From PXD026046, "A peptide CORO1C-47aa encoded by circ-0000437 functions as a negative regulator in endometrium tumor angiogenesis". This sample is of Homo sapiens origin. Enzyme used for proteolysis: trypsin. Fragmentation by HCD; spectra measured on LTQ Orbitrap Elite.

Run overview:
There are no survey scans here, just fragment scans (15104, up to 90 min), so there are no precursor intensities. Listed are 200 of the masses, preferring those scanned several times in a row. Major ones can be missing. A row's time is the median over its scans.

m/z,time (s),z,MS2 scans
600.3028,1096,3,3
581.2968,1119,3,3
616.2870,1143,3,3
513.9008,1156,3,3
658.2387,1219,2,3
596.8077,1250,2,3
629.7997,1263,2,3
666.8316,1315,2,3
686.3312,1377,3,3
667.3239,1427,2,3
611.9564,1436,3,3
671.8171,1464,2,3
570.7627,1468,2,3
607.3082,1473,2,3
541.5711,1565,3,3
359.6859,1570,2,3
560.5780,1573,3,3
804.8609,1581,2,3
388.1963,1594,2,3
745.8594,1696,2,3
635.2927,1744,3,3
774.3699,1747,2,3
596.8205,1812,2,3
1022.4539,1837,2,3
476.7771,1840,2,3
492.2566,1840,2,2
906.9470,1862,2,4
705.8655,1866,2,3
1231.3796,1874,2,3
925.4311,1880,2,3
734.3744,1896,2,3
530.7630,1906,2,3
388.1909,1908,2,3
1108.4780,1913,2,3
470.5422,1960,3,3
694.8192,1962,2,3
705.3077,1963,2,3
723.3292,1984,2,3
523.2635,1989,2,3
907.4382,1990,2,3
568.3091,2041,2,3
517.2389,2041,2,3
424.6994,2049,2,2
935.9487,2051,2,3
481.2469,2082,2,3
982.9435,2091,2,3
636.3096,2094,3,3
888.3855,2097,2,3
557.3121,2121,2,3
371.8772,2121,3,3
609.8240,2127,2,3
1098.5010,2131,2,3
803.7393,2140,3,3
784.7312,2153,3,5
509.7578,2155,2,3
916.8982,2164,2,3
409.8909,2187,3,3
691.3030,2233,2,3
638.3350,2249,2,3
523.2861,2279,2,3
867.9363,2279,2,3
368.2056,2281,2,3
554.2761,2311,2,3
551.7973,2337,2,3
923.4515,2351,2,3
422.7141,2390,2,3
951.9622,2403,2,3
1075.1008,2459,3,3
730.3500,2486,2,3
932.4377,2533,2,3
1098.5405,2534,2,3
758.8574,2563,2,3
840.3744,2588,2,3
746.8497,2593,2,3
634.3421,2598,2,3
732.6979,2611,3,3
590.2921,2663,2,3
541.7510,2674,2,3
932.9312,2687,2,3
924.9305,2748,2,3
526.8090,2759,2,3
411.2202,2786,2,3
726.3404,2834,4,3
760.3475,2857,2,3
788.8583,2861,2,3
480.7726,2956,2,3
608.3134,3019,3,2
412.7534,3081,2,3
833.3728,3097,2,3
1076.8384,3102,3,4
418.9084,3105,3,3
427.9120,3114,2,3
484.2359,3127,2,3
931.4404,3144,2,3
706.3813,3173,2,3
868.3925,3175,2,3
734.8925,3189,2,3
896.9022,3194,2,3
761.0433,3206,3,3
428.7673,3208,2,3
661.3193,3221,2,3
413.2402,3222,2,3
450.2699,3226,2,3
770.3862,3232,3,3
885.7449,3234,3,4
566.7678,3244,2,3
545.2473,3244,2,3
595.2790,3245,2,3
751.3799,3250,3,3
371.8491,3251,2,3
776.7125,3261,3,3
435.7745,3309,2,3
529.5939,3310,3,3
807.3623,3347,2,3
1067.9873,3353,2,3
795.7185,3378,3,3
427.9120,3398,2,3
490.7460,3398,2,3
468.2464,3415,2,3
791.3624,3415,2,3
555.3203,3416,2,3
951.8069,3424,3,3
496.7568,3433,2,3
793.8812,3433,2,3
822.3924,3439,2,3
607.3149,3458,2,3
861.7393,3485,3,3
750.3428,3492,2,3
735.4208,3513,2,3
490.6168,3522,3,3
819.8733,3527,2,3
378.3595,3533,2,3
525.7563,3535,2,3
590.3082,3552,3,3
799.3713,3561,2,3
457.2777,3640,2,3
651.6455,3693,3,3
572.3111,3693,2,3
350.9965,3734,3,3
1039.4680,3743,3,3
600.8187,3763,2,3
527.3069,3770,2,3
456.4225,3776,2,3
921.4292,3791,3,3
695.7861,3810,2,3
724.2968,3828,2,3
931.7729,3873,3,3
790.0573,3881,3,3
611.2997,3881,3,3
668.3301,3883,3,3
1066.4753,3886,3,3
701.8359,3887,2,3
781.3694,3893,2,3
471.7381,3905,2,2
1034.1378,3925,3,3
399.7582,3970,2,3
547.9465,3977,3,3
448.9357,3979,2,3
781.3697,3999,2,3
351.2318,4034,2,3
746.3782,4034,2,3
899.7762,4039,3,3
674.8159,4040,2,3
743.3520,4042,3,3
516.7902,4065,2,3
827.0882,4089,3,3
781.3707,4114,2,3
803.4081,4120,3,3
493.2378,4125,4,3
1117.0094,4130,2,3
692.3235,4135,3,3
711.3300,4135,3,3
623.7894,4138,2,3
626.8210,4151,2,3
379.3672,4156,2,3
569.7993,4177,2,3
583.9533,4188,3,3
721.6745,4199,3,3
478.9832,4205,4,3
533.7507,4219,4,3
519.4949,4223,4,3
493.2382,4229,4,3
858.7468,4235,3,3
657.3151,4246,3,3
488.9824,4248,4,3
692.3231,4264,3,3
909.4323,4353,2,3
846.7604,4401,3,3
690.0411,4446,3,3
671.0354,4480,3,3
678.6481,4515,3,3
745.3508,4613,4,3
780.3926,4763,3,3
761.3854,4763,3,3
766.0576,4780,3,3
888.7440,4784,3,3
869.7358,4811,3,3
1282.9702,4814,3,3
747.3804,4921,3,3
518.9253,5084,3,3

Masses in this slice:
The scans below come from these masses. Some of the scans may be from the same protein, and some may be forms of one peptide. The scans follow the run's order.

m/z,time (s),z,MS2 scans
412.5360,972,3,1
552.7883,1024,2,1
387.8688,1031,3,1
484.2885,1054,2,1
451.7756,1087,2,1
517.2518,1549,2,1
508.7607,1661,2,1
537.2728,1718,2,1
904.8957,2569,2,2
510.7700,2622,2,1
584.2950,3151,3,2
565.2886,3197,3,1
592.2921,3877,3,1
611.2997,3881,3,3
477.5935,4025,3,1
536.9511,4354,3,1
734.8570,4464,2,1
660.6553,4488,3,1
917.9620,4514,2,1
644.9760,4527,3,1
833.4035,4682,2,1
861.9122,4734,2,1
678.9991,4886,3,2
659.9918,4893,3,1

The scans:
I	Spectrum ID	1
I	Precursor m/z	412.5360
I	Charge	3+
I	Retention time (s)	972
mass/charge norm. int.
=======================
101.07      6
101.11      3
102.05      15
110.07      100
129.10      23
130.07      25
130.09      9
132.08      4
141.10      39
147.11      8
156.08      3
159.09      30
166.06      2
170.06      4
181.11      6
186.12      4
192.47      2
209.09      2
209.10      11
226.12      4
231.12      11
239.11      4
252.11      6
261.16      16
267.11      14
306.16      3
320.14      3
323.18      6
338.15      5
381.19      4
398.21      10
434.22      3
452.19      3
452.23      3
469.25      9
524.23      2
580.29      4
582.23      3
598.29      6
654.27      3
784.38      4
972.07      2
What each peak is:
ion	m/z
y1 +K	147.11
y2 +N	261.16
y3 +H	398.21
y4 +A	469.25
y5 +E	598.29
y6 +W	784.38
b1 +[Carbamidomethyl]-K	186.12
b2 +H	323.18
b3 +E	452.23
y1-H2O	129.10
y1-NH3	130.09
y3-NH3	381.19
y5-H2O	580.29
b2-NH3	306.16
b3-H2O	434.22
int AH-CO	181.11
int AH	209.10
int HE-CO	239.11
int HN	252.11
int HE	267.11
int EAH-H2O	320.14
int EAH	338.15
int EAHN	452.19
int WEAH	524.23
int HEWE	582.23
immonium K	101.11
immonium E	102.05
immonium H	110.07
immonium W	159.09
Top hit: [Carbamidomethyl]-KHEWEAHNK (leaning) / KH[Carbamidomethyl]EWEAHNK (doubtful)
From: Spectrin beta chain, non-erythrocytic 1 (SPTBN1, Q01082)

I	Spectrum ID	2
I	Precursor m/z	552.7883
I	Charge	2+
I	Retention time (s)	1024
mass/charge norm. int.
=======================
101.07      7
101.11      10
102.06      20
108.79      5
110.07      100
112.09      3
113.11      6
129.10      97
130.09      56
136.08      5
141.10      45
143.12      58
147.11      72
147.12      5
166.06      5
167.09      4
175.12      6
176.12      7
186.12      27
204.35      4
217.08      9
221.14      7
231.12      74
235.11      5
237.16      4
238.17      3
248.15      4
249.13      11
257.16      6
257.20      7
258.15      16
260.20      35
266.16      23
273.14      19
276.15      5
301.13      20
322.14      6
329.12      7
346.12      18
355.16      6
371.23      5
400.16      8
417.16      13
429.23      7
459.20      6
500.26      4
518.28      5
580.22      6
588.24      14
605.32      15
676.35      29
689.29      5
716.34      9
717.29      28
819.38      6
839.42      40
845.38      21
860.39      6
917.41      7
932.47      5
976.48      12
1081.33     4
What each peak is:
ion	m/z
y1 +K	147.11
y2 +I	260.20
y4 +EE	518.28
y5 +S	605.32
y6 +A	676.35
y7 +Y	839.42
y8 +H	976.48
b2 +KH	266.16
b3 +Y	429.23
b4 +A	500.26
b6 +SE	716.34
b7 +E	845.38
y1-H2O	129.10
y1-NH3	130.09
y3-H2O	371.23
b2-H2O	248.15
b2-NH3	249.13
a1	101.11
a2	238.17
int SE	217.08
int YA	235.11
int HY-CO	273.14
int HY	301.13
int YAS	322.14
int SEE	346.12
int ASEE	417.16
int HYAS	459.20
immonium E	102.06
immonium H	110.07
immonium Y	136.08
Top hit: KHYASEEIK (confident)
From: Spectrin beta chain, non-erythrocytic 1 (SPTBN1, Q01082)

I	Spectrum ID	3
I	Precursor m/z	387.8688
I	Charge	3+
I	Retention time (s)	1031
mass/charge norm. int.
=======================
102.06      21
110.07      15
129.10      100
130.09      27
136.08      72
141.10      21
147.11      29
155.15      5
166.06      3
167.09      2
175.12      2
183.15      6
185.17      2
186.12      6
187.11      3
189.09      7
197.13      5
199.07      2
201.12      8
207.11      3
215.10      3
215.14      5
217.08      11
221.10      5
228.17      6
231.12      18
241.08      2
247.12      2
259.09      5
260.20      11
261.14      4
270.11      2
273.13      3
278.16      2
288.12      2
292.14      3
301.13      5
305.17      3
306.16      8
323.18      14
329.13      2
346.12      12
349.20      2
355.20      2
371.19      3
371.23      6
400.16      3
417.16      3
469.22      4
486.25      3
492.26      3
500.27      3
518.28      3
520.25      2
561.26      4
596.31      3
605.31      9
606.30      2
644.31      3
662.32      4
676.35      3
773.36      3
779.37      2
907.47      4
Against scan 2, the neutral mass is about 57.02 Da heavier. The peaks in common include scan 2's y1, y2, y4, y5 and y6. Moved by the same mass: that scan's b2 to 323.18, b3 to 486.25, b6 to 773.36.
What each peak is:
ion	m/z
y1 +K	147.11
y2 +I	260.20
y4 +EE	518.28
y5 +S	605.31
y6 +A	676.35
b1 +[Carbamidomethyl]-K	186.12
b2 +H	323.18
b3 +Y	486.25
b5 +AS	644.31
b6 +E	773.36
y1-H2O	129.10
y1-NH3	130.09
y3-H2O	371.23
y4-H2O	500.27
b2-H2O	305.17
b2-NH3	306.16
b3-NH3	469.22
int SE-CO	189.09
int SE-H2O	199.07
int SE	217.08
int EE-H2O	241.08
int EE	259.09
int ASE-H2O	270.11
int HY-CO	273.13
int ASE	288.12
int HY	301.13
int SEE	346.12
int ASEE	417.16
immonium E	102.06
immonium H	110.07
immonium Y	136.08
Top hit: [Carbamidomethyl]-KHYASEEIK (leaning)
From: Spectrin beta chain, non-erythrocytic 1 (SPTBN1, Q01082), if the peptide is right

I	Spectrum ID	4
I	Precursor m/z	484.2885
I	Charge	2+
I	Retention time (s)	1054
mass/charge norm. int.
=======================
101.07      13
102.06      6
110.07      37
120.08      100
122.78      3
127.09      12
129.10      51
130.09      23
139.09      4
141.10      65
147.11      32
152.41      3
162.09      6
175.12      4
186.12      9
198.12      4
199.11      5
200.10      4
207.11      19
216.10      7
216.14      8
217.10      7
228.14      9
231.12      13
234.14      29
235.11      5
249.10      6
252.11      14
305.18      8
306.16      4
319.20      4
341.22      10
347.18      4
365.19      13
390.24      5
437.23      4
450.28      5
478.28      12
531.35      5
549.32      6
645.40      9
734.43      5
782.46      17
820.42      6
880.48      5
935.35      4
What each peak is:
ion	m/z
y1 +K	147.11
y2 +S	234.14
y3 +A	305.18
y5 +LL	531.35
y6 +N	645.40
y7 +H	782.46
b1 +[Carbamidomethyl]-K	186.12
b3 +HN	437.23
b6 +LLA	734.43
y1-H2O	129.10
y1-NH3	130.09
y2-H2O	216.14
b2-NH3	306.16
int NLL	341.22
int HNL	365.19
int HNLL	478.28
immonium H	110.07
Top hit: [Carbamidomethyl]-KHNLLASK (fairly confident)
From: Spectrin beta chain, non-erythrocytic 1 (SPTBN1, Q01082)

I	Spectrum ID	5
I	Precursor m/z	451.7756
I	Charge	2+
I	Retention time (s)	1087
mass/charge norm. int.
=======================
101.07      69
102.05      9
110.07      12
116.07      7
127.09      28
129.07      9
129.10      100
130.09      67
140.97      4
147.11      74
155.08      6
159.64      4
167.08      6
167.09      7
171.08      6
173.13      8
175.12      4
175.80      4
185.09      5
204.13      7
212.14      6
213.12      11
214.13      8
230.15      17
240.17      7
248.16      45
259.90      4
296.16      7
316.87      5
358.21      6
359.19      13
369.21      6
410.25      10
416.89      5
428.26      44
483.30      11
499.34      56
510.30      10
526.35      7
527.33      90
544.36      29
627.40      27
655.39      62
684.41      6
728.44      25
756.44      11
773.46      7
What each peak is:
ion	m/z
y1 +K	147.11
y2 +T	248.16
b1 +[Carbamidomethyl]-R	214.13
b3 +LT	428.26
b4 +V	527.33
b5 +Q	655.39
b6 +T	756.44
y1-H2O	129.10
y1-NH3	130.09
y2-H2O	230.15
y3-H2O	358.21
y3-NH3	359.19
b3-H2O	410.25
b4-NH3	510.30
a4	499.34
a5	627.40
a6	728.44
immonium Q	101.07
Top hit: [Carbamidomethyl]-RLTVQTK (fairly confident)
From: Spectrin beta chain, non-erythrocytic 1 (SPTBN1, Q01082)

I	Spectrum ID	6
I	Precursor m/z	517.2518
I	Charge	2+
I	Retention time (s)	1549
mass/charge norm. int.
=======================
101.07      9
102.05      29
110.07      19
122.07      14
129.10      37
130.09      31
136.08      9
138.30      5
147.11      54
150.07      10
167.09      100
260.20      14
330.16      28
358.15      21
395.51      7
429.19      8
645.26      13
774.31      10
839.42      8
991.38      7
Relative to scan 2, this peptide measures about 71.07 Da lighter. The peaks in common include scan 2's y1, y2 and y7. Shifted by that mass: scan 2's b3 to 358.15 (b2 here), b4 to 429.19 (b3 here), b6 to 645.26 (b5 here), b7 to 774.31 (b6 here).
What each peak is:
ion	m/z
y1 +K	147.11
y2 +I	260.20
y7	839.42
b2 +[Carbamidomethyl]-HY	358.15
b3 +A	429.19
b5 +SE	645.26
b6 +E	774.31
y1-H2O	129.10
y1-NH3	130.09
a1	167.09
a2	330.16
immonium E	102.05
immonium H	110.07
immonium Y	136.08
Top hit: [Carbamidomethyl]-HYASEEIK (leaning) / H[Carbamidomethyl]YASEEIK (doubtful)
From: Spectrin beta chain, non-erythrocytic 1 (SPTBN1, Q01082)

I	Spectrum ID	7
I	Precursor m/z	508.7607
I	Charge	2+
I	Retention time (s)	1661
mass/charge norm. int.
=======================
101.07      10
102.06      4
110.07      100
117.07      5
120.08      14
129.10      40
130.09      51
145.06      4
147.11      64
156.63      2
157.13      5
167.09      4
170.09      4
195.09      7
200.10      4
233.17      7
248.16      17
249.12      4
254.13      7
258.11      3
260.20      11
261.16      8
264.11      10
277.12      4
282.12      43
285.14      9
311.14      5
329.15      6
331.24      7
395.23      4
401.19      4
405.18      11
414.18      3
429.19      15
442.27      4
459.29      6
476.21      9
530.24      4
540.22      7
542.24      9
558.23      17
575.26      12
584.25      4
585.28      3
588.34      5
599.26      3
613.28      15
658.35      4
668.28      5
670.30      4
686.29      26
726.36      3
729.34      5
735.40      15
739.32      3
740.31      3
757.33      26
What each peak is:
ion	m/z
y1 +K	147.11
y2 +I	260.20
y3 +A	331.24
y4 +Q	459.29
y5 +E	588.34
y6 +F	735.40
b2 +SG	145.06
b3 +H	282.12
b4 +F	429.19
b5 +E	558.23
b6 +Q	686.29
b7 +A	757.33
y1-H2O	129.10
y1-NH3	130.09
y4-NH3	442.27
b3-H2O	264.11
b5-H2O	540.22
b6-H2O	668.28
b7-H2O	739.32
b7-NH3	740.31
a2	117.07
a3	254.13
a4	401.19
a5	530.24
a7	729.34
int GH-CO	167.09
int GH	195.09
int QA	200.10
int FE-CO	249.12
int EQ	258.11
int FE	277.12
int HF	285.14
int EQA-H2O	311.14
int EQA	329.15
int FEQ	405.18
int HFE	414.18
int FEQA	476.21
int HFEQ	542.24
immonium Q	101.07
immonium E	102.06
immonium H	110.07
immonium F	120.08
Top hit: SGHFEQAIK (confident)
From: Spectrin beta chain, non-erythrocytic 1 (SPTBN1, Q01082)

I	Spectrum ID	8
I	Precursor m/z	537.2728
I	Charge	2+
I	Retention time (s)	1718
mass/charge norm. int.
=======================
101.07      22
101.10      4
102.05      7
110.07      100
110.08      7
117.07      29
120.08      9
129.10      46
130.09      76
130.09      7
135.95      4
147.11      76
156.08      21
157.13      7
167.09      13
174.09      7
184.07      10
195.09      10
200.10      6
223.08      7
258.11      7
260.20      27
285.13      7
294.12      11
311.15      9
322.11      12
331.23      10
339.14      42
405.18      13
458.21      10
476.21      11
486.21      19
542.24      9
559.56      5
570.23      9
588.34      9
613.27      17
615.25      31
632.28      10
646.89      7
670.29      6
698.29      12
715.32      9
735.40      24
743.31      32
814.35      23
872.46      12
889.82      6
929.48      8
Relative to scan 7, the neutral mass is about 57.02 Da heavier. Shared peaks include that scan's y1, y2, y3, y5 and y6. Shifted by that mass: scan 7's b3 to 339.14, b4 to 486.21, b5 to 615.25, b6 to 743.31, b7 to 814.35.
What each peak is:
ion	m/z
y1 +K	147.11
y2 +I	260.20
y3 +A	331.23
y5 +EQ	588.34
y6 +F	735.40
y7 +H	872.46
y8 +G	929.48
b3 +[Carbamidomethyl]-SGH	339.14
b4 +F	486.21
b5 +E	615.25
b6 +Q	743.31
b7 +A	814.35
y1-H2O	129.10
y1-NH3	130.09
b2-H2O	184.07
a1	117.07
a2	174.09
a3	311.15
a4	458.21
a6	715.32
int GH-CO	167.09
int GH	195.09
int QA	200.10
int EQ	258.11
int HF	285.13
int FEQ	405.18
int FEQA	476.21
int HFEQ	542.24
immonium Q	101.07
immonium E	102.05
immonium H	110.07
immonium F	120.08
Top hit: [Carbamidomethyl]-SGHFEQAIK (fairly confident)
From: Spectrin beta chain, non-erythrocytic 1 (SPTBN1, Q01082)

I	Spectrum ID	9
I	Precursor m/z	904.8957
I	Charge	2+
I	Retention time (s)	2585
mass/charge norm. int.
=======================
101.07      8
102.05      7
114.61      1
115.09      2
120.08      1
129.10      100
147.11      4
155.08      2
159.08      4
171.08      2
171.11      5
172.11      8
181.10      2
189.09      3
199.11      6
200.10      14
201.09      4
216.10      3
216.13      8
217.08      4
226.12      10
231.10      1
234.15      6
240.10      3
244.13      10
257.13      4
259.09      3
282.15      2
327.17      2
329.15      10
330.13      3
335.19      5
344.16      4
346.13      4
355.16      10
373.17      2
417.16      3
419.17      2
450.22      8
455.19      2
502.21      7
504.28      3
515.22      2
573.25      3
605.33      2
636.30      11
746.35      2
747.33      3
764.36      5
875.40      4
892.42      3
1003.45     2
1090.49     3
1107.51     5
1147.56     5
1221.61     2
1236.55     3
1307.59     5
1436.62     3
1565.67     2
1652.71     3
What each peak is:
ion	m/z
y1 +K	147.11
y2 +S	234.15
y3 +T	335.19
y4 +D	450.22
y5 +W	636.30
y6 +Q	764.36
y7 +Q	892.42
y9 +SQ	1107.51
y10 +E	1236.55
y11 +A	1307.59
y12 +E	1436.62
y13 +E	1565.67
y14 +S	1652.71
b2 +[Carbamidomethyl]-VS	244.13
b3 +E	373.17
b4 +E	502.21
b5 +A	573.25
y6-H2O	746.35
y6-NH3	747.33
y7-NH3	875.40
y8-NH3	1003.45
y9-NH3	1090.49
b2-H2O	226.12
b3-H2O	355.16
a1	129.10
a2	216.13
int TS-H2O	171.08
int TS	189.09
int EA	201.09
int SQ	216.10
int SE	217.08
int EE-CO	231.10
int QQ	257.13
int EE	259.09
int EEA	330.13
int SQQ	344.16
int SEE	346.13
int SEEA	417.16
immonium Q	101.07
immonium E	102.05
Top hit: [Carbamidomethyl]-VSEEAESQQQWDTSK (fairly confident)
From: Spectrin beta chain, non-erythrocytic 1 (SPTBN1, Q01082)

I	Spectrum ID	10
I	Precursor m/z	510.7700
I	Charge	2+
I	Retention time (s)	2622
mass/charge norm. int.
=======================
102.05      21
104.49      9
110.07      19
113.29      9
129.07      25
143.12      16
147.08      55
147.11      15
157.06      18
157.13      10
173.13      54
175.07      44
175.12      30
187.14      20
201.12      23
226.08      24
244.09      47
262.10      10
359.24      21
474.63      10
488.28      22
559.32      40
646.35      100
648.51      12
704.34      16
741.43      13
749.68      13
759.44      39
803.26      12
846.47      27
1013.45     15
What each peak is:
ion	m/z
y1 +R	175.12
y3 +AI	359.24
y4 +E	488.28
y5 +A	559.32
y6 +S	646.35
y7 +L	759.44
y8 +S	846.47
b2 +SS	175.07
b3 +S	262.10
y7-H2O	741.43
b2-H2O	157.06
b3-H2O	244.09
a2	147.08
int SL-CO	173.13
int SL	201.12
immonium E	102.05
Top hit: SSSLSAEAIR (confident)
From: Spectrin beta chain, non-erythrocytic 1 (SPTBN1, Q01082)

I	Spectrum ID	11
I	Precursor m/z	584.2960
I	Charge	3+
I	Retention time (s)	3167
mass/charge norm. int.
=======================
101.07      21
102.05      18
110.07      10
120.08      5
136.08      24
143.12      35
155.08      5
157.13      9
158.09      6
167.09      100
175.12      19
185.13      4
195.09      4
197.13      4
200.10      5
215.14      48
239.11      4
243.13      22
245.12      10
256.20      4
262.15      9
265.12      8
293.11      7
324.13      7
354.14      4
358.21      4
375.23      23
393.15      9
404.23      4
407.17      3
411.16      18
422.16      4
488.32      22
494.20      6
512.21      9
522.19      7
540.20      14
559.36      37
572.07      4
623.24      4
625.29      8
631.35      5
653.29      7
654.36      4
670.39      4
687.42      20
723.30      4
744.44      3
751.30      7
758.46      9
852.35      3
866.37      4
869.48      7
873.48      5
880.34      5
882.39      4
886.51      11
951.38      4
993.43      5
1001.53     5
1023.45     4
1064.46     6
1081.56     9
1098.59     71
What each peak is:
ion	m/z
y1 +R	175.12
y2 +S	262.15
y3 +L	375.23
y4 +I	488.32
y5 +A	559.36
y6 +Q	687.42
y7 +A	758.46
y8 +Q	886.51
y9 +D	1001.53
y10 +P	1098.59
b2 +LE	243.13
b5 +SEH[Carbamidomethyl]	653.29
b8 +PDQ	993.43
b9 +A	1064.46
y1-NH3	158.09
y2-NH3	245.12
y3-NH3	358.21
y6-NH3	670.39
y8-NH3	869.48
y10-NH3	1081.56
a2	215.14
a5	625.29
int AI-CO	157.13
int AI	185.13
int QA	200.10
int EH[Carbamidomethyl]	324.13
int SEH[Carbamidomethyl]-H2O	393.15
int H[Carbamidomethyl]PD	407.17
int SEH[Carbamidomethyl]	411.16
int ESEH[Carbamidomethyl]	540.20
immonium Q	101.07
immonium E	102.05
immonium H	110.07
Top hit: LESEH[Carbamidomethyl]PDQAQAILSR (tentative) / LESE[Carbamidomethyl]HPDQAQAILSR (doubtful) / [Carbamidomethyl]-LESEHPDQAQAILSR (doubtful)
From: Spectrin beta chain, non-erythrocytic 1 (SPTBN1, Q01082), if the peptide is right

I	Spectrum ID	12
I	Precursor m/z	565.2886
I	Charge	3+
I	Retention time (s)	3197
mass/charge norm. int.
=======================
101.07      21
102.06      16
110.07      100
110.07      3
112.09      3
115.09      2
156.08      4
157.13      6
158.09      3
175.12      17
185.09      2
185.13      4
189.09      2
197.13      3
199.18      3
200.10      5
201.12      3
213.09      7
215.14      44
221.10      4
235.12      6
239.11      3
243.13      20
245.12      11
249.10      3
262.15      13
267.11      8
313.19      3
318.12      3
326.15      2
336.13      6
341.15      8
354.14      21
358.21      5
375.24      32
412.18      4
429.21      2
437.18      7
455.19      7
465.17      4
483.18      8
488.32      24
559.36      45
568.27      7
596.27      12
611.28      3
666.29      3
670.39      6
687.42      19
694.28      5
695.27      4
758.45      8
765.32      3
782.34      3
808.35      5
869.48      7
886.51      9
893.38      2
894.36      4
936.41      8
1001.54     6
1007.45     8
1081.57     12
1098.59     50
What each peak is:
ion	m/z
y1 +R	175.12
y2 +S	262.15
y3 +L	375.24
y4 +I	488.32
y5 +A	559.36
y6 +Q	687.42
y7 +A	758.45
y8 +Q	886.51
y9 +D	1001.54
y10 +P	1098.59
b2 +LE	243.13
b5 +SEH	596.27
b7 +PD	808.35
b8 +Q	936.41
b9 +A	1007.45
y1-NH3	158.09
y2-NH3	245.12
y3-NH3	358.21
y6-NH3	670.39
y8-NH3	869.48
y10-NH3	1081.57
a2	215.14
a5	568.27
int AI-CO	157.13
int PD-CO	185.09
int AI	185.13
int QA	200.10
int LS	201.12
int PD	213.09
int HP	235.12
int EH-CO	239.11
int EH-H2O	249.10
int EH	267.11
int QAI	313.19
int SEH-H2O	336.13
int PDQ	341.15
int SEH	354.14
int PDQA	412.18
int ESEH	483.18
int PDQAQA	611.28
immonium Q	101.07
immonium E	102.06
immonium H	110.07
immonium R-NH3	112.09
Top hit: LESEHPDQAQAILSR (confident)
From: Spectrin beta chain, non-erythrocytic 1 (SPTBN1, Q01082)

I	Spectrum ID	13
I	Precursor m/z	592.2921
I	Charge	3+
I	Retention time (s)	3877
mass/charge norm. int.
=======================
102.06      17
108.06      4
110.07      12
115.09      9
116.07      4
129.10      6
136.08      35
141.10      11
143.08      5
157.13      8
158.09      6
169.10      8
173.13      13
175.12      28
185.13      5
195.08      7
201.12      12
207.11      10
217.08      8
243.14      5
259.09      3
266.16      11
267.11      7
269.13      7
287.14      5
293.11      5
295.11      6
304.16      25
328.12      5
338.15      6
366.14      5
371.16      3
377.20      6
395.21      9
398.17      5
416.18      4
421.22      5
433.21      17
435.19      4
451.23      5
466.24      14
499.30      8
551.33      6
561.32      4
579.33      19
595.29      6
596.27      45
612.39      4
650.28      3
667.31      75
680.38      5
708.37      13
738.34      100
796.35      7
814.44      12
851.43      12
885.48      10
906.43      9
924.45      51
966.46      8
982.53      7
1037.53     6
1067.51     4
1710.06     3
What each peak is:
ion	m/z
y1 +R	175.12
y2 +E	304.16
y3 +E	433.21
y4 +Y	596.27
y5 +A	667.31
y6 +A	738.34
y7 +I	851.43
y8 +D	966.46
y9 +T	1067.51
b2 +KH	266.16
b3 +E	395.21
b4 +A	466.24
b5 +I	579.33
b6 +E	708.37
b8 +TD	924.45
b9 +I	1037.53
y1-NH3	158.09
y2-NH3	287.14
y3-NH3	416.18
y5-NH3	650.28
b3-H2O	377.20
b5-H2O	561.32
b8-H2O	906.43
a5	551.33
a6	680.38
int AA-CO	115.09
int AA	143.08
int AI-CO	157.13
int AI	185.13
int TD	217.08
int IE	243.14
int EE	259.09
int HE	267.11
int YE	293.11
int HEA	338.15
int AAYE	435.19
int HEAI	451.23
immonium E	102.06
immonium H	110.07
immonium Y	136.08
Top hit: KHEAIETDIAAYEER (confident)
From: Spectrin beta chain, non-erythrocytic 1 (SPTBN1, Q01082)
Probably co-isolated: SIPASDLPQVR (2+), giving b2 201.12, y4 499.30, y5 612.39, y7 814.44, y8 885.48, y9 982.53

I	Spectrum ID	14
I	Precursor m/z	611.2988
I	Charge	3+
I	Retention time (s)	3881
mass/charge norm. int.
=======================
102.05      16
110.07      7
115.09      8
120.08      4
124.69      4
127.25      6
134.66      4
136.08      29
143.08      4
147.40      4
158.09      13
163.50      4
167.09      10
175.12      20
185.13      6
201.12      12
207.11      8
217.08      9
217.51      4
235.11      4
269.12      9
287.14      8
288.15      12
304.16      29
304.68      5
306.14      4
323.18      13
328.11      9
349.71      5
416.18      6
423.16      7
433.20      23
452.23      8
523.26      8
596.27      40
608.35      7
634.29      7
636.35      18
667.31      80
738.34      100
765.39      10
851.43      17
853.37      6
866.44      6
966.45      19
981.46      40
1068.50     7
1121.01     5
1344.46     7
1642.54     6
Relative to scan 13, this peptide measures about 57.02 Da heavier. Shared peaks include that scan's y1, y2, y3, y4, y5, y6, y7 and y8. Moved by the same mass: that scan's b2 to 323.18, b3 to 452.23, b4 to 523.26, b5 to 636.35, b6 to 765.39.
What each peak is:
ion	m/z
y1 +R	175.12
y2 +E	304.16
y3 +E	433.20
y4 +Y	596.27
y5 +A	667.31
y6 +A	738.34
y7 +I	851.43
y8 +D	966.45
b2 +[Carbamidomethyl]-KH	323.18
b3 +E	452.23
b4 +A	523.26
b5 +I	636.35
b6 +E	765.39
b7 +T	866.44
b8 +D	981.46
y1-NH3	158.09
y2-NH3	287.14
y3-NH3	416.18
a5	608.35
int AA-CO	115.09
int AA	143.08
int AI	185.13
int AY-CO	207.11
int TD	217.08
int AY	235.11
int AAY	306.14
immonium E	102.05
immonium H	110.07
immonium Y	136.08
Top hit: [Carbamidomethyl]-KHEAIETDIAAYEER (leaning)
From: Spectrin beta chain, non-erythrocytic 1 (SPTBN1, Q01082), if the peptide is right

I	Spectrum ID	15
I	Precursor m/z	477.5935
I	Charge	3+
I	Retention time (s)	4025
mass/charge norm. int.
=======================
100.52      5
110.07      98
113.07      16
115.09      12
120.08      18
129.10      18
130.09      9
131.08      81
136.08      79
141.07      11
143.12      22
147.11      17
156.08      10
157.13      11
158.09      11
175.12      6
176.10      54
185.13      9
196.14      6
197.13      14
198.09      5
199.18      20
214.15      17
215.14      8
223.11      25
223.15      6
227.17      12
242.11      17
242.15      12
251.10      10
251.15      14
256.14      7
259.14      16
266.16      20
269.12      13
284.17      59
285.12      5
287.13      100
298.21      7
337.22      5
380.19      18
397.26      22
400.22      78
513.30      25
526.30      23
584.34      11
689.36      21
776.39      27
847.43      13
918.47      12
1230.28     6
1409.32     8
What each peak is:
ion	m/z
y1 +K	147.11
y2 +H	284.17
y3 +L	397.26
y4 +E	526.30
y5 +Y	689.36
y6 +S	776.39
y7 +A	847.43
y8 +A	918.47
b2 +[Carbamidomethyl]-TQ	287.13
b3 +I	400.22
b4 +L	513.30
b5 +A	584.34
y1-H2O	129.10
y1-NH3	130.09
y2-H2O	266.16
b2-H2O	269.12
a1	131.08
a2	259.14
int LA-CO	157.13
int LA	185.13
int IL-CO	199.18
int QI-CO	214.15
int SY-CO	223.11
int LH-CO	223.15
int IL	227.17
int QI	242.15
int SY	251.10
int LH	251.15
int ILA	298.21
int ELH	380.19
immonium H	110.07
immonium Y	136.08
Top hit: [Carbamidomethyl]-TQILAASYELHK (leaning)
From: Spectrin beta chain, non-erythrocytic 1 (SPTBN1, Q01082), if the peptide is right

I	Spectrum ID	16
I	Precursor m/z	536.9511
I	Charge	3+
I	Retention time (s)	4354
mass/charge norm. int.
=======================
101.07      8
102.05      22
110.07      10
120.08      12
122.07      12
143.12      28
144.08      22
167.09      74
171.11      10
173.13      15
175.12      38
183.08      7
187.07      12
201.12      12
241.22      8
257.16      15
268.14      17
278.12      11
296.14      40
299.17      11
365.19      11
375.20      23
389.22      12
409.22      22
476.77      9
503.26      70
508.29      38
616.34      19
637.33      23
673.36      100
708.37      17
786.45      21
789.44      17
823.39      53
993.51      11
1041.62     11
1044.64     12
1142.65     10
What each peak is:
ion	m/z
y1 +R	175.12
y3 +AE	375.20
y4 +Q	503.26
y5 +I	616.34
y6 +G	673.36
y7 +I	786.45
b2 +H[Carbamidomethyl]T	296.14
b3 +L	409.22
b4 +V	508.29
b5 +E	637.33
b6 +A	708.37
b7 +D	823.39
b9 +IG	993.51
b2-H2O	278.12
a1	167.09
a2	268.14
int IG-CO	143.12
int IG	171.11
int AD	187.07
int GIQ	299.17
immonium Q	101.07
immonium E	102.05
immonium H	110.07
Top hit: H[Carbamidomethyl]TLVEADIGIQAER (tentative) / [Carbamidomethyl]-HTLVEADIGIQAER (doubtful)
From: Spectrin beta chain, non-erythrocytic 1 (SPTBN1, Q01082), if the peptide is right

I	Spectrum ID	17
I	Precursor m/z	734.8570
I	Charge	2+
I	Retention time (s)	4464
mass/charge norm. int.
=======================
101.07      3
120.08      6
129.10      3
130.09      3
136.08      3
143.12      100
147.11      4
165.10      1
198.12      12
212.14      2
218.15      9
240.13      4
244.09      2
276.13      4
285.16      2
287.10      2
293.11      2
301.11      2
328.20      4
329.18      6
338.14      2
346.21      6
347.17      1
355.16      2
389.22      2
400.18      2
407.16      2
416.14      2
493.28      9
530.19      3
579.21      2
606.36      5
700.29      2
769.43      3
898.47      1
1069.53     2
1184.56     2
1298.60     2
What each peak is:
ion	m/z
y1 +K	147.11
y2 +A	218.15
y3 +Q	346.21
y4 +F	493.28
y5 +L	606.36
y6 +Y	769.43
y7 +E	898.47
y9 +GN	1069.53
y10 +D	1184.56
y11 +N	1298.60
b2 +[Carbamidomethyl]-LN	285.16
b3 +D	400.18
b6 +GNE	700.29
y1-H2O	129.10
y1-NH3	130.09
y3-H2O	328.20
y3-NH3	329.18
a1	143.12
int NE	244.09
int FQ	276.13
int NDG	287.10
int EY	293.11
int GNE	301.11
int FQA	347.17
int LFQ	389.22
int NEY	407.16
int DGNE	416.14
immonium Q	101.07
immonium F	120.08
immonium Y	136.08
Top hit: [Carbamidomethyl]-LNDGNEYLFQAK (fairly confident)
From: Spectrin beta chain, non-erythrocytic 1 (SPTBN1, Q01082)

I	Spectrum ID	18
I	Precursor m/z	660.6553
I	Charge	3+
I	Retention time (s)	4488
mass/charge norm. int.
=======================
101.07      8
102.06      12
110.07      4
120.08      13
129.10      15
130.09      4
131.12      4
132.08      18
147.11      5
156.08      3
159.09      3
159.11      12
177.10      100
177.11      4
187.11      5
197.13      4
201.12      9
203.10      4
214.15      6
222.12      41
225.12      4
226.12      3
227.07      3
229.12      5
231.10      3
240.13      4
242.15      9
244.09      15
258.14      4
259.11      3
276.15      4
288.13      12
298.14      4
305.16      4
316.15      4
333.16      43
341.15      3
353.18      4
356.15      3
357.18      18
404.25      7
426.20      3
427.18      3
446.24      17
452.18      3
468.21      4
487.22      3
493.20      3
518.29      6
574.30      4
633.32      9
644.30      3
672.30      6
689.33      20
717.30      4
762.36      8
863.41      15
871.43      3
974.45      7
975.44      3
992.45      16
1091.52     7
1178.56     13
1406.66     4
What each peak is:
ion	m/z
y1 +K	147.11
y2 +E	276.15
y3 +K	404.25
y4 +N	518.29
y5 +D	633.32
y6 +E	762.36
y7 +T	863.41
y8 +E	992.45
y9 +V	1091.52
y10 +S	1178.56
y12 +DI	1406.66
b2 +[Carbamidomethyl]-FQ	333.16
b3 +I	446.24
b4 +Q	574.30
b5 +D	689.33
y1-H2O	129.10
y1-NH3	130.09
y2-H2O	258.14
y8-H2O	974.45
b5-NH3	672.30
b7-H2O	871.43
a1	177.10
a2	305.16
int SV-CO	159.11
int SV	187.11
int IS	201.12
int ET-CO	203.10
int QI-CO	214.15
int DI	229.12
int ET	231.10
int QI	242.15
int QD	244.09
int DIS-H2O	298.14
int DIS	316.15
int IQD	357.18
int EDNK	487.22
immonium Q	101.07
immonium E	102.06
immonium F	120.08
Top hit: [Carbamidomethyl]-FQIQDISVETEDNKEK (leaning)
From: Spectrin beta chain, non-erythrocytic 1 (SPTBN1, Q01082) (or a close relative), if the peptide is right

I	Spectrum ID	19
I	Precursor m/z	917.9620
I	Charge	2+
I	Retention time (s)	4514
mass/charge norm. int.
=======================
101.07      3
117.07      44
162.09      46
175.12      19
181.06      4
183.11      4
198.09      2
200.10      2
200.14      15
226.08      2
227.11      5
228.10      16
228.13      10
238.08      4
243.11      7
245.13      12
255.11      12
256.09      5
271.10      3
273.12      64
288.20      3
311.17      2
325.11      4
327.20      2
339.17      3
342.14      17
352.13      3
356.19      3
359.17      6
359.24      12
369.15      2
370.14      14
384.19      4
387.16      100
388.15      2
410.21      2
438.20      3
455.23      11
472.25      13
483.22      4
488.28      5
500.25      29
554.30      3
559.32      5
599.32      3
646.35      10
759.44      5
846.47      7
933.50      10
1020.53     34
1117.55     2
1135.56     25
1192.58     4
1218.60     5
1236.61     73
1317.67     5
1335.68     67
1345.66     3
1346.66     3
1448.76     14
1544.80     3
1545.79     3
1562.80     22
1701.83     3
What each peak is:
ion	m/z
y1 +R	175.12
y2 +I	288.20
y3 +A	359.24
y4 +E	488.28
y5 +A	559.32
y6 +S	646.35
y7 +L	759.44
y8 +S	846.47
y9 +S	933.50
y10 +S	1020.53
y11 +D	1135.56
y12 +T	1236.61
y13 +V	1335.68
y14 +I	1448.76
y15 +N	1562.80
b2 +[Carbamidomethyl]-SQ	273.12
b3 +N	387.16
b4 +I	500.25
b5 +V	599.32
y11-H2O	1117.55
y12-H2O	1218.60
y13-H2O	1317.67
y15-H2O	1544.80
b2-H2O	255.11
b2-NH3	256.09
b3-H2O	369.15
b3-NH3	370.14
b4-NH3	483.22
a1	117.07
a2	245.13
a3	359.17
a4	472.25
int NI-CO	200.14
int NI	228.13
int QN	243.11
int NIV	327.20
int QNI	356.19
immonium Q	101.07
y15-H2O isotope	1545.79
Top hit: [Carbamidomethyl]-SQNIVTDSSSLSAEAIR (tentative)
From: Spectrin beta chain, non-erythrocytic 1 (SPTBN1, Q01082), if the peptide is right

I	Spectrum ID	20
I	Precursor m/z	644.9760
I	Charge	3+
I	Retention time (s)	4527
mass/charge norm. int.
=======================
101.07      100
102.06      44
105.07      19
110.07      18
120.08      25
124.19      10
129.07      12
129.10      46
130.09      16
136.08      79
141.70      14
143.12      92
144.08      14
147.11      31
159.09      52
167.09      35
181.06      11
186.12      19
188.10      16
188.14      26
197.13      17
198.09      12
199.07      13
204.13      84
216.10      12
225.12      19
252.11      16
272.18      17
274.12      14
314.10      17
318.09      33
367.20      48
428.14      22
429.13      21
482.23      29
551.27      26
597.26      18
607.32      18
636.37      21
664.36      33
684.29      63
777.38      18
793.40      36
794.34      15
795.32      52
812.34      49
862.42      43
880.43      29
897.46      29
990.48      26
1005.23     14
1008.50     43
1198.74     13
What each peak is:
ion	m/z
y1 +K	147.11
y2 +G	204.13
y3 +Y	367.20
y4 +D	482.23
y5 +D	597.26
y6 +S	684.29
y7 +Q	812.34
b4	551.27
b5 +L	664.36
b6 +E	793.40
b7 +S	880.43
b8 +Q	1008.50
y1-H2O	129.10
y1-NH3	130.09
y2-H2O	186.12
y7-H2O	794.34
y7-NH3	795.32
b7-H2O	862.42
b8-H2O	990.48
a5	636.37
int SQ-CO	188.10
int SQ-H2O	198.09
int SQ	216.10
int SDD	318.09
immonium Q	101.07
immonium E	102.06
immonium H	110.07
immonium Y	136.08
immonium W	159.09
Top hit: [Carbamidomethyl]-WLHGLESQIQSDDYGK (leaning) / WLH[Carbamidomethyl]GLESQIQSDDYGK (doubtful)
From: Spectrin beta chain, non-erythrocytic 1 (SPTBN1, Q01082), if the peptide is right

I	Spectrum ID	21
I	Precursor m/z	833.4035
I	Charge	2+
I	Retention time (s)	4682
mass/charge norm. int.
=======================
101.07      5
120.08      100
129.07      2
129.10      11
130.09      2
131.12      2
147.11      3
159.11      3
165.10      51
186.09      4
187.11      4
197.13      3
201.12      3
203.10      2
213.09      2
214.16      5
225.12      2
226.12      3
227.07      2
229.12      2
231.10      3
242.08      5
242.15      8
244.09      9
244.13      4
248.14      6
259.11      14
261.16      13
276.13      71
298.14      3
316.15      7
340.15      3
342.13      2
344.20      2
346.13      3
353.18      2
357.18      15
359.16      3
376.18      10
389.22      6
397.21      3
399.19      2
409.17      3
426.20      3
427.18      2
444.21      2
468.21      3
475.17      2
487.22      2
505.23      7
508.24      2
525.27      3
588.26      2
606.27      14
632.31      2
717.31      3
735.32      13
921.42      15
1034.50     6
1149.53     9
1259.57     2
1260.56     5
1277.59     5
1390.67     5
What each peak is:
ion	m/z
y1 +K	147.11
y2 +N	261.16
y3 +D	376.18
y4 +E	505.23
y5 +T	606.27
y6 +E	735.32
y8 +SV	921.42
y9 +I	1034.50
y10 +D	1149.53
y11 +Q	1277.59
y12 +I	1390.67
b2 +FQ	276.13
b3 +I	389.22
b5 +QD	632.31
y1-H2O	129.10
y1-NH3	130.09
y2-NH3	244.13
y3-NH3	359.16
y4-H2O	487.22
y5-H2O	588.26
y6-H2O	717.31
y11-H2O	1259.57
y11-NH3	1260.56
b2-NH3	259.11
a2	248.14
int SV-CO	159.11
int SV	187.11
int IS	201.12
int ET-CO	203.10
int ET-H2O	213.09
int QI-CO	214.16
int DI	229.12
int ET	231.10
int QI	242.15
int QD	244.09
int DIS-H2O	298.14
int DIS	316.15
int TED	346.13
int IQD	357.18
int QDIS	444.21
int ETED	475.17
immonium Q	101.07
immonium F	120.08
Top hit: FQIQDISVETEDNK (confident)
From: Spectrin beta chain, non-erythrocytic 1 (SPTBN1, Q01082) (or a close relative)

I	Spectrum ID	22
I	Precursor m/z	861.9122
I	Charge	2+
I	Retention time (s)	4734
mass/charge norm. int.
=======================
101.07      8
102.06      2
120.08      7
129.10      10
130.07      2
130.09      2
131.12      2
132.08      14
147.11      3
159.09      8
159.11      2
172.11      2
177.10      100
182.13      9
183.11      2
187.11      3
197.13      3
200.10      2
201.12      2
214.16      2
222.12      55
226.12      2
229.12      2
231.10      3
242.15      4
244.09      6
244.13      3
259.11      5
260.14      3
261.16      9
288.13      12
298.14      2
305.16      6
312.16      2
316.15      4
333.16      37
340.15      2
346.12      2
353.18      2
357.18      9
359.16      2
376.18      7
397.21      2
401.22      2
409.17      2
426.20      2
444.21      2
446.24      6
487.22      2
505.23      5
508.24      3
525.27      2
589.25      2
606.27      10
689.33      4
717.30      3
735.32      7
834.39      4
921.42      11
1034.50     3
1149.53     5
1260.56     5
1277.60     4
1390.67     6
Relative to scan 21, this peptide measures about 57.02 Da heavier. Recurring here: that scan's y4, y5, y6, y8, y9, y10, y11 and y12. Shifted by that mass: that scan's b2 to 333.16, b3 to 446.24, b5 to 689.33.
What each peak is:
ion	m/z
y1 +K	147.11
y2 +N	261.16
y3 +D	376.18
y4 +E	505.23
y5 +T	606.27
y6 +E	735.32
y7 +V	834.39
y8 +S	921.42
y9 +I	1034.50
y10 +D	1149.53
y11 +Q	1277.60
y12 +I	1390.67
b2 +[Carbamidomethyl]-FQ	333.16
b3 +I	446.24
b5 +QD	689.33
y1-H2O	129.10
y1-NH3	130.09
y2-NH3	244.13
y3-NH3	359.16
y4-H2O	487.22
y5-NH3	589.25
y6-H2O	717.30
y11-NH3	1260.56
a1	177.10
a2	305.16
int SV-CO	159.11
int IS-H2O	183.11
int SV	187.11
int IS	201.12
int QI-CO	214.16
int DI	229.12
int ET	231.10
int QI	242.15
int QD	244.09
int DIS-H2O	298.14
int DIS	316.15
int TED	346.12
int IQD	357.18
int QDIS	444.21
immonium Q	101.07
immonium E	102.06
immonium F	120.08
Top hit: [Carbamidomethyl]-FQIQDISVETEDNK (leaning)
From: Spectrin beta chain, non-erythrocytic 1 (SPTBN1, Q01082) (or a close relative), if the peptide is right

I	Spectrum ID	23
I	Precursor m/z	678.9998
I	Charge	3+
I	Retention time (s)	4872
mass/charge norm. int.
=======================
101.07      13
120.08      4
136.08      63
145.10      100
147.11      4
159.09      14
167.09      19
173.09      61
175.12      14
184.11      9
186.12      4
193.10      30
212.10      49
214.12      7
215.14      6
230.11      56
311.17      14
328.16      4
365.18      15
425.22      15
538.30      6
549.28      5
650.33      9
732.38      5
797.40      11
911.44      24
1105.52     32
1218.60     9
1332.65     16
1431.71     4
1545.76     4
What each peak is:
ion	m/z
y1 +R	175.12
y4 +TSW	549.28
y5 +T	650.33
y6 +F	797.40
y7 +N	911.44
y8 +H[Carbamidomethyl]	1105.52
y9 +I	1218.60
y10 +N	1332.65
y11 +V	1431.71
y12 +N	1545.76
b2 +TA	173.09
b3 +G	230.11
b3-H2O	212.10
a2	145.10
int NV-CO	186.12
int NV	214.12
int PNV	311.17
int NVN	328.16
int PNVN	425.22
int PNVNI	538.30
int PNVNIH[Carbamidomethyl]	732.38
immonium F	120.08
immonium Y	136.08
immonium W	159.09
Top hit: TAGYPNVNIH[Carbamidomethyl]NFTTSWR (fairly confident)
From: Spectrin beta chain, non-erythrocytic 1 (SPTBN1, Q01082)

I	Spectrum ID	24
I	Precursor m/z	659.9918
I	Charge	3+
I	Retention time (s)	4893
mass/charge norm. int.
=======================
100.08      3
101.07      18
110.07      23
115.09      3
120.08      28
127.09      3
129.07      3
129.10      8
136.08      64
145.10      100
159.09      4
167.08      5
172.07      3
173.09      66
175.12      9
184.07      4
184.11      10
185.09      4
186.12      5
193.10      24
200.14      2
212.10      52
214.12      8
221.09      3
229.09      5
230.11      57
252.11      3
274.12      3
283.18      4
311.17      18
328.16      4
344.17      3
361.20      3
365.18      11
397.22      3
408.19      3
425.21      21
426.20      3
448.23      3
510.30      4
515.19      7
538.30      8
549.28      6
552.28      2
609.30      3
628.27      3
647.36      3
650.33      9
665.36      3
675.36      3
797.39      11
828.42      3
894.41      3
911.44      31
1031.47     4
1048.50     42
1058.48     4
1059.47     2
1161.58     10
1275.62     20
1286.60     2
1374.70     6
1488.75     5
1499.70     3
Compared with scan 23, the neutral mass is about 57.02 Da lighter. Shared peaks include scan 23's b2, b3, y1, y4, y5, y6 and y7. Shifted by that mass: that scan's y8 to 1048.50, y9 to 1161.58, y10 to 1275.62, y11 to 1374.70, y12 to 1488.75.
What each peak is:
ion	m/z
y1 +R	175.12
y2 +W	361.20
y3 +S	448.23
y4 +T	549.28
y5 +T	650.33
y6 +F	797.39
y7 +N	911.44
y8 +H	1048.50
y9 +I	1161.58
y10 +N	1275.62
y11 +V	1374.70
y12 +N	1488.75
b2 +TA	173.09
b3 +G	230.11
y2-NH3	344.17
y7-NH3	894.41
y8-NH3	1031.47
b3-H2O	212.10
a2	145.10
int AG-CO	101.07
int AG	129.07
int NV-CO	186.12
int GY-CO	193.10
int NV	214.12
int GY	221.09
int HN	252.11
int SW	274.12
int PNV	311.17
int NVN	328.16
int PNVN	425.21
int PNVNI	538.30
int PNVNIH	675.36
immonium H	110.07
immonium F	120.08
immonium Y	136.08
immonium W	159.09
Top hit: TAGYPNVNIHNFTTSWR (confident)
From: Spectrin beta chain, non-erythrocytic 1 (SPTBN1, Q01082)

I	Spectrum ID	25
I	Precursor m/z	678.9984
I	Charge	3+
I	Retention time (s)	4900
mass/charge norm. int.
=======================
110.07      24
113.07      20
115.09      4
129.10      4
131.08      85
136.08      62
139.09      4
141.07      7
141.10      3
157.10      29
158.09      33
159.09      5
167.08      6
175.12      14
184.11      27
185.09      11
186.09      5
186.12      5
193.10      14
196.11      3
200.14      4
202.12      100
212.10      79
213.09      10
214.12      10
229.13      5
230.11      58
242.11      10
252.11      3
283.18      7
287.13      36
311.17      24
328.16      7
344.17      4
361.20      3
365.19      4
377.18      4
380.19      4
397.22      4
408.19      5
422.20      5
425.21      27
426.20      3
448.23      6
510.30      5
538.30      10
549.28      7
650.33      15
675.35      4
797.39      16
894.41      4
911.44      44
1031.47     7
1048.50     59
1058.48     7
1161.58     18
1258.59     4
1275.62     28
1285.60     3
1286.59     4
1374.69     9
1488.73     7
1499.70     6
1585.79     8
The same precursor as scan 23 and at about the same time. A modification may sit on another residue here, which would move the fragments between the two sites. The peaks in common include scan 23's y1, y4, y5, y6 and y7.
What each peak is:
ion	m/z
y1 +R	175.12
y2 +W	361.20
y3 +S	448.23
y4 +T	549.28
y5 +T	650.33
y6 +F	797.39
y7 +N	911.44
y8 +H	1048.50
y9 +I	1161.58
y10 +N	1275.62
y11 +V	1374.69
y12 +N	1488.73
y13 +P	1585.79
b2 +[Carbamidomethyl]-TA	230.11
b3 +G	287.13
y1-NH3	158.09
y2-NH3	344.17
y7-NH3	894.41
y8-NH3	1031.47
y10-NH3	1258.59
b2-H2O	212.10
a1	131.08
a2	202.12
int NV-CO	186.12
int NV	214.12
int HN	252.11
int PNV	311.17
int NVN	328.16
int NIH	365.19
int PNVN	425.21
int PNVNI	538.30
int PNVNIH	675.35
immonium H	110.07
immonium Y	136.08
immonium W	159.09
Top hit: [Carbamidomethyl]-TAGYPNVNIHNFTTSWR (leaning)
From: Spectrin beta chain, non-erythrocytic 1 (SPTBN1, Q01082), if the peptide is right

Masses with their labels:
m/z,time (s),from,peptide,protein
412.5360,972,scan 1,[Carbamidomethyl]-KHEWEAHNK (site uncertain),SPTBN1
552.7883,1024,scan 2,KHYASEEIK,SPTBN1
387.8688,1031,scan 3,[Carbamidomethyl]-KHYASEEIK (uncertain),"SPTBN1, if the peptide is right"
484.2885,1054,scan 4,[Carbamidomethyl]-KHNLLASK,SPTBN1
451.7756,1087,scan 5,[Carbamidomethyl]-RLTVQTK,SPTBN1
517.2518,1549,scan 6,[Carbamidomethyl]-HYASEEIK (site uncertain),SPTBN1
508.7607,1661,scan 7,SGHFEQAIK,SPTBN1
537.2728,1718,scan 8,[Carbamidomethyl]-SGHFEQAIK,SPTBN1
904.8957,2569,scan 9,[Carbamidomethyl]-VSEEAESQQQWDTSK,SPTBN1
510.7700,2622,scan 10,SSSLSAEAIR,SPTBN1
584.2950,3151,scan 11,LESEH[Carbamidomethyl]PDQAQAILSR (only a guess),"SPTBN1, if the peptide is right"
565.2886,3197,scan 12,LESEHPDQAQAILSR,SPTBN1
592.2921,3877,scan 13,KHEAIETDIAAYEER,SPTBN1
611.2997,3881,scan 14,[Carbamidomethyl]-KHEAIETDIAAYEER (uncertain),"SPTBN1, if the peptide is right"
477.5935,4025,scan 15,[Carbamidomethyl]-TQILAASYELHK (uncertain),"SPTBN1, if the peptide is right"
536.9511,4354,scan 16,H[Carbamidomethyl]TLVEADIGIQAER (only a guess),"SPTBN1, if the peptide is right"
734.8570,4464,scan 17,[Carbamidomethyl]-LNDGNEYLFQAK,SPTBN1
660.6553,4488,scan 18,[Carbamidomethyl]-FQIQDISVETEDNKEK (uncertain),"SPTBN1 (or a close relative), if the peptide is right"
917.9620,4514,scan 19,[Carbamidomethyl]-SQNIVTDSSSLSAEAIR (only a guess),"SPTBN1, if the peptide is right"
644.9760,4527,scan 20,[Carbamidomethyl]-WLHGLESQIQSDDYGK (uncertain),"SPTBN1, if the peptide is right"
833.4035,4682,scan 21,FQIQDISVETEDNK,SPTBN1 (or a close relative)
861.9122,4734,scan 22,[Carbamidomethyl]-FQIQDISVETEDNK (uncertain),"SPTBN1 (or a close relative), if the peptide is right"
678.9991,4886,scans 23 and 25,TAGYPNVNIH[Carbamidomethyl]NFTTSWR,SPTBN1
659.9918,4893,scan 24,TAGYPNVNIHNFTTSWR,SPTBN1

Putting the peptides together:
- Scans 1, 2, 4, 5, 6, 7, 8, 9, 10, 12, 13, 17, 21, 23 and 24: 13 peptides of Spectrin beta chain, non-erythrocytic 1 (SPTBN1, Q01082). These scans cover residues 157-170, 187-203, 463-477, 691-699, 1022-1036, 1460-1466, 1478-1485, 1555-1564, 1981-1989, 2109-2123, 2207-2215 and 2279-2290 of its 2364 residues. 1 of the peptides could also come from a close relative. Scans 3, 11, 14, 15, 16, 18, 19, 20, 22 and 25 may belong here too.